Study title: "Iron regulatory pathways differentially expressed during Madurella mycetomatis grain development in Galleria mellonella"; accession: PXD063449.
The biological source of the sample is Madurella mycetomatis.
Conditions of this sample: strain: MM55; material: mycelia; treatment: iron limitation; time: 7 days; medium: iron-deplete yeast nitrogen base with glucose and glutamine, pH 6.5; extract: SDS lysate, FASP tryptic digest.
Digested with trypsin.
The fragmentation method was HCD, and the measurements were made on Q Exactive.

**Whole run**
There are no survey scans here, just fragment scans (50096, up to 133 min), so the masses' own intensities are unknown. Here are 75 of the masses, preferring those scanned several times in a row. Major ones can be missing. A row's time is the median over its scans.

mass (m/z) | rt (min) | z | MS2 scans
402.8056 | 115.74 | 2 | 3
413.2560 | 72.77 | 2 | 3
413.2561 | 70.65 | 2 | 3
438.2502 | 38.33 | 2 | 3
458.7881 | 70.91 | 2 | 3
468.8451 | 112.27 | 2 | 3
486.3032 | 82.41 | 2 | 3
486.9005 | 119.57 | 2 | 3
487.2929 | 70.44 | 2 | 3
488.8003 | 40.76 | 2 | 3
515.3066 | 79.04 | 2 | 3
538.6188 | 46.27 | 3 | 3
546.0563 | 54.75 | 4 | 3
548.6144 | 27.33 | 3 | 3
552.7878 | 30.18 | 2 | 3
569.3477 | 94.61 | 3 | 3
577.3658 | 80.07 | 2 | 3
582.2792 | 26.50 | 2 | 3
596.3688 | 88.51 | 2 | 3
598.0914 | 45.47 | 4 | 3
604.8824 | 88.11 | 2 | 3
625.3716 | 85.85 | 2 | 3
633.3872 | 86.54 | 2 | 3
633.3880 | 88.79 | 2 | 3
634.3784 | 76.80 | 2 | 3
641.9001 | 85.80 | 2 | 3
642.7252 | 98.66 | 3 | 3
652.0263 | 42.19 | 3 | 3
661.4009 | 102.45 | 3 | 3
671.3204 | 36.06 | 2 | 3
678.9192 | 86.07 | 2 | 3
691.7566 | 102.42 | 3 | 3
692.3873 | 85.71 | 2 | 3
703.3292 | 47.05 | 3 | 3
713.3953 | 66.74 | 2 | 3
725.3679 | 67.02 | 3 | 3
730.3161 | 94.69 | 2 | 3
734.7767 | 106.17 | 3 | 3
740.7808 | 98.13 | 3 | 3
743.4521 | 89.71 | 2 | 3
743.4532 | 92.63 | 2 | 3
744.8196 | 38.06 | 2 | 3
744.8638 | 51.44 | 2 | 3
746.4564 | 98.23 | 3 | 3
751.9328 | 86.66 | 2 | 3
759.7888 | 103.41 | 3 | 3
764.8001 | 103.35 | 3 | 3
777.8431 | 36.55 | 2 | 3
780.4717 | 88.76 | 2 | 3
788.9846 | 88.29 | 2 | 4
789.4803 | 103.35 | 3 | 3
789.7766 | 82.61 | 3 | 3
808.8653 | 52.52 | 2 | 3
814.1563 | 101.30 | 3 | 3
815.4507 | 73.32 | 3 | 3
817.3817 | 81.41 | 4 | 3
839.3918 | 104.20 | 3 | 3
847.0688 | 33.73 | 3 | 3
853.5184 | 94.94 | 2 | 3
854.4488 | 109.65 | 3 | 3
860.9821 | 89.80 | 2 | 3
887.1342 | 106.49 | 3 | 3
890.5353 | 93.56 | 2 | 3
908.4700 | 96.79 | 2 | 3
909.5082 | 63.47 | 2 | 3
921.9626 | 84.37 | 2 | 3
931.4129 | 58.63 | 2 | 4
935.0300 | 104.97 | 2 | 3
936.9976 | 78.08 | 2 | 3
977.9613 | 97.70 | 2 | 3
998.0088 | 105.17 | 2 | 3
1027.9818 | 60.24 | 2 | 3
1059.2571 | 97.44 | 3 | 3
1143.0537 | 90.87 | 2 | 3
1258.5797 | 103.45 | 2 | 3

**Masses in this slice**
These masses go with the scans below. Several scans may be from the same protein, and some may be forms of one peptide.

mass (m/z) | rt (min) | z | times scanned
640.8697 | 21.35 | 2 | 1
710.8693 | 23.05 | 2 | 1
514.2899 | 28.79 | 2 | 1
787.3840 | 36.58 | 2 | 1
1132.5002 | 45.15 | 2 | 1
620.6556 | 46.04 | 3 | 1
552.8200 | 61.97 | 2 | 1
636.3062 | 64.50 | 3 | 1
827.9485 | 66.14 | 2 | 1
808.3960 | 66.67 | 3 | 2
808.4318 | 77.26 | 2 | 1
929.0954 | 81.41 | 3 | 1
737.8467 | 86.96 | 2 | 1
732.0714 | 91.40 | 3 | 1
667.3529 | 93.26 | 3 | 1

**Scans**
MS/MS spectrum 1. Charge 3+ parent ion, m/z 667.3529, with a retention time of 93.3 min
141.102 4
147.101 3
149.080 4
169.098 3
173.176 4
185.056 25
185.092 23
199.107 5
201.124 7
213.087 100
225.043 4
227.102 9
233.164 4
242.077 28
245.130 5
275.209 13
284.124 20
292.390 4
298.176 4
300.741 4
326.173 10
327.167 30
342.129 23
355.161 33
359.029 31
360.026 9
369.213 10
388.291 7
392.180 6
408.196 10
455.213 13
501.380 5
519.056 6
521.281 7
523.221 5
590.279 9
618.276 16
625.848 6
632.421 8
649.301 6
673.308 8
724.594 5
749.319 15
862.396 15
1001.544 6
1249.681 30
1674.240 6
Marked peaks: none made
Proposed peptide: no peptide assigned

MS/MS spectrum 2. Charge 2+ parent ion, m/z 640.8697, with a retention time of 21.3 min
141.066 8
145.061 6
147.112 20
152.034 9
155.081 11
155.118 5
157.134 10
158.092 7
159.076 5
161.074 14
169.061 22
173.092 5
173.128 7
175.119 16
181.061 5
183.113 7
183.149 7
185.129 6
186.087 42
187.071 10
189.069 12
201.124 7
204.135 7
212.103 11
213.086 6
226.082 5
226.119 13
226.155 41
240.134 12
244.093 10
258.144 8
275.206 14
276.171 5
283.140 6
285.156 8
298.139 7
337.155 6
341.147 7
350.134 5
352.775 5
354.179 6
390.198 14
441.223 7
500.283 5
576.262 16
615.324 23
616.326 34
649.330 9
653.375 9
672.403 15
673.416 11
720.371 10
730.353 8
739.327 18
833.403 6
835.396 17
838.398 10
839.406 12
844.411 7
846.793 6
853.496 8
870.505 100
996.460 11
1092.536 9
Marked peaks: 870.51 [y8] | 186.09 [b3] | 175.12 [y1] | 672.40 [y6] | 212.10 [internal GGP] | 158.09 [a3] | 283.14 [b4]
Proposed peptide: AGGPKPTPLSVTR
Estimated probability: 99%
Source protein: Mitochondrial 2-oxoglutarate/malate carrier protein (MMYC01_207696, A0A175VWA6)

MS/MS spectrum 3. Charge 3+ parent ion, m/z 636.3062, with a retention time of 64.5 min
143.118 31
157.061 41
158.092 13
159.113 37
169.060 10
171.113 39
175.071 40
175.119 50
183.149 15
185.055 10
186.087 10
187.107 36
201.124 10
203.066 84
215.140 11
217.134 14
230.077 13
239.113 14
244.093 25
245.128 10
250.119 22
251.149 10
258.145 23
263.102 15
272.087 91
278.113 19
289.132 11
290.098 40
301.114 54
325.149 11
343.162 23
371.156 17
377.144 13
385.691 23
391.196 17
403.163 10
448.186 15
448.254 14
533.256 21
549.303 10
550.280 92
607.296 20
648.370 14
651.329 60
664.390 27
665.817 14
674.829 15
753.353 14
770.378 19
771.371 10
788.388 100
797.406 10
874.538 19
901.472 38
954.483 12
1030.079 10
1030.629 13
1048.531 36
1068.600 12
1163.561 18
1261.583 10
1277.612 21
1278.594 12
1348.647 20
Marked peaks: 788.39 [y6] | 550.28 [y4] | 272.09 [b3-18] | 203.07 [b2] | 651.33 [y5] | 301.11 [internal AND] | 175.12 [y1] | 290.10 [b3] | 175.07 [a2] | 171.11 [internal VA] | 901.47 [y7] | 159.11 [internal SV-28] | 1048.53 [y8] | 187.11 [internal SV] | 143.12 [internal VA-28] | 258.15 [internal SVA] | 385.69 [y6-18^2] | 533.26 [y4-17] | 1277.61 [y10] | 1348.65 [y11] | 607.30 [y16^3] | 770.38 [y6-18] | 1163.56 [y9] | 371.16 [b4-18] | 263.10 [internal DF] | 448.19 [internal ANDF] | 674.83 [y11^2] | 665.82 [y11-18^2] | 217.13 [internal PF-28] | 239.11 [internal HT] | 158.09 [y1-17] | 230.08 [internal ND] | 377.14 [internal NDF] | 289.13 [y2-17] | 251.15 [internal LH] | 186.09 [internal AN] | 245.13 [internal PF] | 185.06 [b2-18]
Proposed peptide: SDSVAVANDFLHTPFMR
Estimated probability: 99%
Source protein: Mitochondrial 2-oxoglutarate/malate carrier protein (MMYC01_207696, A0A175VWA6)

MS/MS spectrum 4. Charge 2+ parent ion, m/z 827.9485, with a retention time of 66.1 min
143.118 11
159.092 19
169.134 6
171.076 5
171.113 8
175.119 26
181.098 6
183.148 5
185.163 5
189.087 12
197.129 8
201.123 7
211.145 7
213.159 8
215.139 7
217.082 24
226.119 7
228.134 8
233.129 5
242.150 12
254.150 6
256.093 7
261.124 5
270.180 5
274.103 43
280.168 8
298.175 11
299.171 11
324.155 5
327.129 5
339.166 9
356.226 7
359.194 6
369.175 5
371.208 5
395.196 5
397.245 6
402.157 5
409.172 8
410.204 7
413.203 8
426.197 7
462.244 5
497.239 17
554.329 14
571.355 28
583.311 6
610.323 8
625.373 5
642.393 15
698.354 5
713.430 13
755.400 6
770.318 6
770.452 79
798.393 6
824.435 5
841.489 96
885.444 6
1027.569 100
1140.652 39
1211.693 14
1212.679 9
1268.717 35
Marked peaks: 1027.57 [y10] | 841.49 [y9] | 770.45 [y8] | 274.10 [b3] | 1140.65 [y11] | 1268.72 [y13] | 571.36 [y5] | 175.12 [y1] | 217.08 [b2] | 159.09 [imm(W)] | 497.24 [b6-18] | 642.39 [y6] | 1211.69 [y12] | 554.33 [y5-17] | 713.43 [y7] | 189.09 [a2] | 242.15 [internal IGA] | 299.17 [internal GIGA] | 143.12 [internal GI-28] | 298.18 [internal PTV] | 610.32 [b7-18] | 228.13 [internal GIG] | 171.11 [internal GI] | 280.17 [internal PTV-18] | 426.20 [b5-18] | 256.09 [b3-18] | 356.23 [y3-17] | 201.12 [internal TV] | 397.25 [internal PTVV] | 885.44 [b9] | 369.18 [b4-18] | 371.21 [internal ALW] | 625.37 [y6-17]
Proposed peptide: SEGIGALWAGAAPTVVR
Estimated probability: 99%
Source protein: Mitochondrial 2-oxoglutarate/malate carrier protein (MMYC01_207696, A0A175VWA6)

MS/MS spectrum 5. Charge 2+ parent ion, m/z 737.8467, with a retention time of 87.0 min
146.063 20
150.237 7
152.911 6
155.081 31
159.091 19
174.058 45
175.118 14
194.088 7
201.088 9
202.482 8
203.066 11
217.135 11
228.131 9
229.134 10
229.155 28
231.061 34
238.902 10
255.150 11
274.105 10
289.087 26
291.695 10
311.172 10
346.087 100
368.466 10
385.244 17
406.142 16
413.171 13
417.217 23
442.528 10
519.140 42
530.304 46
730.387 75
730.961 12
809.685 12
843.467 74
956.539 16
Marked peaks: 346.09 [internal DDD] | 730.39 [y6] | 843.47 [y7] | 530.30 [y4] | 174.06 [b1] | 519.14 [b4] | 231.06 [internal DD] | 289.09 [b2] | 417.22 [y3] | 146.06 [a1] | 956.54 [y8] | 175.12 [y1] | 203.07 [internal DD-28] | 201.09 [internal AE]
Proposed peptide: [Acetyl]-MDDDILAELNQR
Estimated probability: 99%
Source protein: DNA polymerase alpha subunit B (MMYC01_206273, A0A175W5E6)

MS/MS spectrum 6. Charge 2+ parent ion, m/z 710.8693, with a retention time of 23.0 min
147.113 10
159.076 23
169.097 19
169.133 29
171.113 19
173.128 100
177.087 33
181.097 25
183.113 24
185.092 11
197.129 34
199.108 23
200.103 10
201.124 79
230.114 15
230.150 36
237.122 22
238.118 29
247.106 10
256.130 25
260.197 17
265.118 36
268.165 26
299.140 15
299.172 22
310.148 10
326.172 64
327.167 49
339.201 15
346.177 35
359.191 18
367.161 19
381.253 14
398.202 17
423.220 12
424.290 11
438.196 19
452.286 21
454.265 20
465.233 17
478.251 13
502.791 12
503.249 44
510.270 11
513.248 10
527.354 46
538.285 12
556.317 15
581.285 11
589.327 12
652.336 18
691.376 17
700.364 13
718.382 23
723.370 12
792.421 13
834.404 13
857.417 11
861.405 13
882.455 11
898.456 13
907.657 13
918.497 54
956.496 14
Marked peaks: 173.13 [a2] | 201.12 [b2] | 326.17 [internal PVE] | 918.50 [b8] | 327.17 [internal PTGA] | 503.25 [y6] | 346.18 [b3-18] | 177.09 [y2] | 238.12 [internal PTG-18] | 256.13 [internal PTG] | 183.11 [b2-18] | 159.08 [y2-18] | 454.27 [internal KPVE] | 652.34 [y13-18^2] | 465.23 [b4] | 398.20 [internal PTGAA] | 230.11 [y3-18] | 956.50 [y10] | 200.10 [internal GAA]
Proposed peptide: VTYTKPVEPTGAAS
Estimated probability: 55%
Next best: none of these [45%]
Source protein: Vacuolar protein sorting-associated protein 29 (MMYC01_208243, A0A175VRZ8), if the peptide is right

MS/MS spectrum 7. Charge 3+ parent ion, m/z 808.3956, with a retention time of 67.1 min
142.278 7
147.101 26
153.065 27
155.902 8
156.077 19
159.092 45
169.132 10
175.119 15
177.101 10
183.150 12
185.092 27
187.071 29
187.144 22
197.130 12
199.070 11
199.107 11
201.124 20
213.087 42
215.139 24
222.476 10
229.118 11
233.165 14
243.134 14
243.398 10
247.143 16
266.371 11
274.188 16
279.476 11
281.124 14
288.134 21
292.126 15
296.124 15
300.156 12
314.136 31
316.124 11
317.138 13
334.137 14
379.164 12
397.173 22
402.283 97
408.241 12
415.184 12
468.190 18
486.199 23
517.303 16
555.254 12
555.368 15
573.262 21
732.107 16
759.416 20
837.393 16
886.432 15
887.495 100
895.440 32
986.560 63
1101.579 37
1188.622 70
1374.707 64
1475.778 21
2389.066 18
Marked peaks: 887.50 [y8] | 402.28 [y3] | 1188.62 [y11] | 1374.71 [y12] | 986.56 [y9] | 159.09 [imm(W)] | 213.09 [internal PD] | 1101.58 [y10] | 314.14 [internal PDT] | 187.07 [b2] | 185.09 [internal PD-28] | 215.14 [internal TI] | 187.14 [internal TI-28] | 1475.78 [y13] | 288.13 [internal TW] | 517.30 [y4] | 296.12 [internal PDT-18] | 886.43 [y16-17^2] | 243.13 [internal LE] | 334.14 [b3] | 197.13 [internal TI-18] | 415.18 [internal PDTT] | 316.12 [b3-18]
Proposed peptide: EGFSTIPDTTWSDVGALEDVRK
Estimated probability: 90%
Source protein: Peroxisomal ATPase PEX1 (MMYC01_207106, A0A175VW21)

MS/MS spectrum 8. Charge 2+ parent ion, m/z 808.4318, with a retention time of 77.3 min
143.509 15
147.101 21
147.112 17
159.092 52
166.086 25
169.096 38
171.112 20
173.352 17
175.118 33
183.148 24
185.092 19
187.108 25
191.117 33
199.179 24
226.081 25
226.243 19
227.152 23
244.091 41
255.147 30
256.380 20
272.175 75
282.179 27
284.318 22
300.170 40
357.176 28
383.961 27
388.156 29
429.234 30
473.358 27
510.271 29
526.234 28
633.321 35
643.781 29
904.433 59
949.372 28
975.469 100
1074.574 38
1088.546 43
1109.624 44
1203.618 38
Marked peaks: 975.47 [y9] | 904.43 [y8] | 1088.55 [y10] | 169.10 [b2-18] | 633.32 [y5] | 175.12 [y1] | 429.23 [internal SILD] | 357.18 [internal DIAG] | 282.18 [b3-18] | 187.11 [b2]
Proposed peptide: VSILDIAGVDDTLER
Estimated probability: 90%
Source protein: Peroxisomal ATPase PEX1 (MMYC01_207106, A0A175VW21)

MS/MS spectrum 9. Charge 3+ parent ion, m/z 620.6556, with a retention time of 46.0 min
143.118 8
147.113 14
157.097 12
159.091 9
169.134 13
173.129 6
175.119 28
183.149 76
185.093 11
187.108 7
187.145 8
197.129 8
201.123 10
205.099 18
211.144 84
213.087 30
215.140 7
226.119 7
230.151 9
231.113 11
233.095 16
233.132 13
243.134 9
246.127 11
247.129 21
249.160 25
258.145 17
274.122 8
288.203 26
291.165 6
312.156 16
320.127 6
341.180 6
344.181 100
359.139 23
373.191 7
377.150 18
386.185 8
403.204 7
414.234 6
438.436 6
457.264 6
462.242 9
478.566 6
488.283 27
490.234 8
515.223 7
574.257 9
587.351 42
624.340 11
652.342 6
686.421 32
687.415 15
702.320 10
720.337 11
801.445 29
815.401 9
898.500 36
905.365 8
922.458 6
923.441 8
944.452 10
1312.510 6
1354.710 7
Marked peaks: 587.35 [y5] | 898.50 [y8] | 686.42 [y6] | 801.45 [y7] | 175.12 [y1] | 488.28 [y4] | 288.20 [y2] | 205.10 [b2] | 312.16 [internal PDV] | 720.34 [b7] | 702.32 [b7-18] | 944.45 [b9-18] | 815.40 [b8-18] | 574.26 [b6-17] | 274.12 [b3-18]
Proposed peptide: FGSGNKELEPDVVAELR
Estimated probability: 99%
Source protein: DNA polymerase alpha subunit B (MMYC01_206273, A0A175W5E6)

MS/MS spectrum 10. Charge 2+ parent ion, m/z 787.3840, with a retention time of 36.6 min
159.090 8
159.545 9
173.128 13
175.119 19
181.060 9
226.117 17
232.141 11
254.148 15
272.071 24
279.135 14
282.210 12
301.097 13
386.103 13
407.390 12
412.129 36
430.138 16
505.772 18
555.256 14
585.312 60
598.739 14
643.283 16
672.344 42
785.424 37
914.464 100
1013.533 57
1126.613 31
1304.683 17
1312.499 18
Marked peaks: 914.46 [y8] | 585.31 [y5] | 1013.53 [y9] | 672.34 [y6] | 785.42 [y7] | 1126.61 [y10] | 272.07 [b2-18] | 175.12 [y1] | 226.12 [internal PQ] | 430.14 [b4-18] | 232.14 [y2]
Proposed peptide: EC[Carbamidomethyl]GTLVELSPQQGR
Estimated probability: 99%
Source protein: Pea pathogenicity protein 2 (MMYC01_201259, A0A175WC91)

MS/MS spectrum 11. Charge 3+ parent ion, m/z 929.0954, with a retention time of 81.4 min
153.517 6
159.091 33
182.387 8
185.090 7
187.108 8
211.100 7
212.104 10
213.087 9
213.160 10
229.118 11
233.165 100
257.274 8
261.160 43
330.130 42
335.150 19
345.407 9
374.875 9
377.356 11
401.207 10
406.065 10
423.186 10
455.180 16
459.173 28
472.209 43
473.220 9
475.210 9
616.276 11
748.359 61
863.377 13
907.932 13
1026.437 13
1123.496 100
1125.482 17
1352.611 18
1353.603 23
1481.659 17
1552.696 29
Marked peaks: 233.17 [a2] | 1123.50 [y8] | 748.36 [y5] | 472.21 [y3] | 261.16 [b2] | 330.13 [internal VDD] | 159.09 [imm(W)] | 1552.70 [y12] | 459.17 [internal DDVE] | 1353.60 [y10+i] | 335.15 [y2] | 1352.61 [y10] | 1481.66 [y11] | 455.18 [y3-17] | 1026.44 [y7] | 863.38 [y6] | 229.12 [internal VE] | 423.19 [y6-18^2] | 213.16 [internal IV]
Proposed peptide: FIVDDVELDWAETQPYDYIHC[Carbamidomethyl]R picked at isotope +1
Estimated probability: 90%
Source protein: Malonyl-[acyl-carrier protein] O-methyltransferase 1 (MMYC01_204543, A0A175VW97)

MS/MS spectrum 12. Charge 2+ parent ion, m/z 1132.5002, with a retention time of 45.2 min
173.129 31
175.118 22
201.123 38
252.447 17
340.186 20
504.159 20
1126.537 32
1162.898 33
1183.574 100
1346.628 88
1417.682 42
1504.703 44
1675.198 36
Marked peaks: 1183.57 [y13] | 1346.63 [y14] | 1504.70 [y16] | 1417.68 [y15] | 201.12 [b2] | 1126.54 [y12] | 173.13 [a2] | 175.12 [y1]
Proposed peptide: TVVDDDDSAYGGGGFSSASTSLR
Estimated probability: 90%
Source protein: Malonyl-[acyl-carrier protein] O-methyltransferase 1 (MMYC01_204543, A0A175VW97)

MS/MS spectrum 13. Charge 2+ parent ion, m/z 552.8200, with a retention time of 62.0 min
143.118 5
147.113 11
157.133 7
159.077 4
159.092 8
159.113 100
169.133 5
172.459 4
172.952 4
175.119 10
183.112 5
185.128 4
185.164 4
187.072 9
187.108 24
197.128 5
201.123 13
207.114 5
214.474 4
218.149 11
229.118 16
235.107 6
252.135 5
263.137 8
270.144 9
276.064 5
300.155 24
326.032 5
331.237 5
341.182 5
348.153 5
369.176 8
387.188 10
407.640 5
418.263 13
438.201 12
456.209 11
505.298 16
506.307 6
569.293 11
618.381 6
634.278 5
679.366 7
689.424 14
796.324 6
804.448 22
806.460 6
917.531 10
Marked peaks: 159.11 [a2] | 187.11 [b2] | 300.16 [internal IDA] | 804.45 [y8] | 505.30 [y5] | 229.12 [internal ID] | 689.42 [y7] | 418.26 [y4] | 201.12 [y2-17] | 147.11 [y1] | 218.15 [y2] | 387.19 [internal DALS] | 917.53 [y9] | 187.07 [internal DA] | 157.13 [internal AL-28] | 618.38 [y6] | 331.24 [y3] | 185.13 [internal AL] | 159.08 [internal DA-28]
Proposed peptide: SVIDALSSIAK picked at isotope +1
Estimated probability: 99%
Source protein: Mitochondrial 2-oxoglutarate/malate carrier protein (MMYC01_207696, A0A175VWA6)

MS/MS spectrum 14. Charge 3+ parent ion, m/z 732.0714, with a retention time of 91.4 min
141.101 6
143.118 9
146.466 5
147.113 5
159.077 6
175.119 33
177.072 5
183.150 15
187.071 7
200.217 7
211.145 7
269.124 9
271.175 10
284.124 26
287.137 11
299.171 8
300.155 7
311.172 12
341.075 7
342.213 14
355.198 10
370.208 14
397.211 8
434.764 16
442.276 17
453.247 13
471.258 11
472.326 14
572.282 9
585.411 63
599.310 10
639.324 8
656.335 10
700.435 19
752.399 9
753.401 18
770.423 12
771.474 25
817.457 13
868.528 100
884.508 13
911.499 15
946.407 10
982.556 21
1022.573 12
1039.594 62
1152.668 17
Marked peaks: 868.53 [y8] | 585.41 [y5] | 1039.59 [y10] | 175.12 [y1] | 284.12 [internal PAD] | 771.47 [y7] | 982.56 [y9] | 700.44 [y6] | 1152.67 [y11] | 434.76 [y8^2] | 911.50 [b12] | 472.33 [y4] | 342.21 [y6-17^2] | 453.25 [b6-18] | 1022.57 [y10-17] | 471.26 [b6] | 287.14 [b4] | 271.18 [y2-17] | 656.34 [b9] | 599.31 [b8] | 269.12 [b4-18] | 397.21 [internal PADL] | 299.17 [internal AGGL] | 187.07 [internal AD] | 300.16 [internal ADL] | 159.08 [b2]
Proposed peptide: ASAGLAAGGLAAMIGNPADLALIR
Estimated probability: 99%
Source protein: Mitochondrial 2-oxoglutarate/malate carrier protein (MMYC01_207696, A0A175VWA6)

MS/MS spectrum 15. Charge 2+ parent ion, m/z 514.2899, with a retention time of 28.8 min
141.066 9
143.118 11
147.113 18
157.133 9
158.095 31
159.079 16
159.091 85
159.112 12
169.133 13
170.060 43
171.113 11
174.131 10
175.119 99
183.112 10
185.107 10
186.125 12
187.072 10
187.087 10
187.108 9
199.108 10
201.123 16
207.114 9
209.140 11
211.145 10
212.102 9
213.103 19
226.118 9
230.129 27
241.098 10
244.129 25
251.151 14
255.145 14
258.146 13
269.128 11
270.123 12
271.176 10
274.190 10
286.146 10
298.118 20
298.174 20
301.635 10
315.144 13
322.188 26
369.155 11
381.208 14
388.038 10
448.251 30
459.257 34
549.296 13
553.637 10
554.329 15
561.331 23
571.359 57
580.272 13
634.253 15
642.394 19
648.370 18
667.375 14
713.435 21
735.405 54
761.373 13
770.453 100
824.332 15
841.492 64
Relative to scan 4, the neutral mass is about 627.32 Da lighter. Recurring here: that scan's y1, y5, y6, y7, y8 and y9.
Marked peaks: 770.45 [y8] | 175.12 [y1] | 159.09 [imm(W)] | 841.49 [y9] | 571.36 [y5] | 158.10 [y1-17] | 230.13 [a2] | 713.44 [y7] | 642.39 [y6] | 201.12 [internal TV] | 554.33 [y5-17] | 315.14 [b3] | 171.11 [internal PT-28] | 274.19 [y2] | 183.11 [internal TV-18] | 199.11 [internal PT]
Proposed peptide: WAGAAPTVVR
Estimated probability: 99%
Source protein: Mitochondrial 2-oxoglutarate/malate carrier protein (MMYC01_207696, A0A175VWA6)

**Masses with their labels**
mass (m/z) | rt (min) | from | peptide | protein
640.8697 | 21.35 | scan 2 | AGGPKPTPLSVTR | Mitochondrial 2-oxoglutarate/malate carrier protein (A0A175VWA6)
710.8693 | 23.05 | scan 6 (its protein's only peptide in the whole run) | VTYTKPVEPTGAAS (uncertain) | Vacuolar protein sorting-associated protein 29 (A0A175VRZ8), if the peptide is right (rests on one peptide)
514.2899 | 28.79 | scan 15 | WAGAAPTVVR | Mitochondrial 2-oxoglutarate/malate carrier protein (A0A175VWA6)
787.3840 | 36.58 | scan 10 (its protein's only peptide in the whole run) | EC[Carbamidomethyl]GTLVELSPQQGR | Pea pathogenicity protein 2 (A0A175WC91) (rests on one peptide)
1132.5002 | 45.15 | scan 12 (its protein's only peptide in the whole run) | TVVDDDDSAYGGGGFSSASTSLR | Malonyl-[acyl-carrier protein] O-methyltransferase 1 (A0A175VW97) (rests on one peptide)
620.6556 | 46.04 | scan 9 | FGSGNKELEPDVVAELR | DNA polymerase alpha subunit B (A0A175W5E6)
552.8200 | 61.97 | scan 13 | SVIDALSSIAK picked at isotope +1 | Mitochondrial 2-oxoglutarate/malate carrier protein (A0A175VWA6)
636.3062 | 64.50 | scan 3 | SDSVAVANDFLHTPFMR | Mitochondrial 2-oxoglutarate/malate carrier protein (A0A175VWA6)
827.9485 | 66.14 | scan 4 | SEGIGALWAGAAPTVVR | Mitochondrial 2-oxoglutarate/malate carrier protein (A0A175VWA6)
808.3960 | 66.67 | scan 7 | EGFSTIPDTTWSDVGALEDVRK | Peroxisomal ATPase PEX1 (A0A175VW21)
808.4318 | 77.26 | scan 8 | VSILDIAGVDDTLER | Peroxisomal ATPase PEX1 (A0A175VW21)
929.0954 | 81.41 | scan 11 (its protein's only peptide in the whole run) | FIVDDVELDWAETQPYDYIHC[Carbamidomethyl]R picked at isotope +1 | Malonyl-[acyl-carrier protein] O-methyltransferase 1 (A0A175VW97) (rests on one peptide)
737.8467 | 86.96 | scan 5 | [Acetyl]-MDDDILAELNQR | DNA polymerase alpha subunit B (A0A175W5E6)
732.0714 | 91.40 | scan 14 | ASAGLAAGGLAAMIGNPADLALIR | Mitochondrial 2-oxoglutarate/malate carrier protein (A0A175VWA6)
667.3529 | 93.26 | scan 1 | not assigned | -

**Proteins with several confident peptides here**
- Scans 2, 3, 4, 13, 14 and 15: 6 peptides of Mitochondrial 2-oxoglutarate/malate carrier protein (MMYC01_207696, A0A175VWA6). These scans cover residues 25-41, 78-90, 147-170 and 187-214 of its 332 residues.
- Scans 5 and 9: 2 peptides of DNA polymerase alpha subunit B (MMYC01_206273, A0A175W5E6). These scans cover residues 1-29 of its 654 residues.
- Scans 7 and 8: 2 peptides of Peroxisomal ATPase PEX1 (MMYC01_207106, A0A175VW21). These scans cover residues 202-216 and 491-512 of its 802 residues.
- Scans 11 and 12: 2 peptides of Malonyl-[acyl-carrier protein] O-methyltransferase 1 (MMYC01_204543, A0A175VW97). These scans cover residues 31-53 and 158-179 of its 346 residues.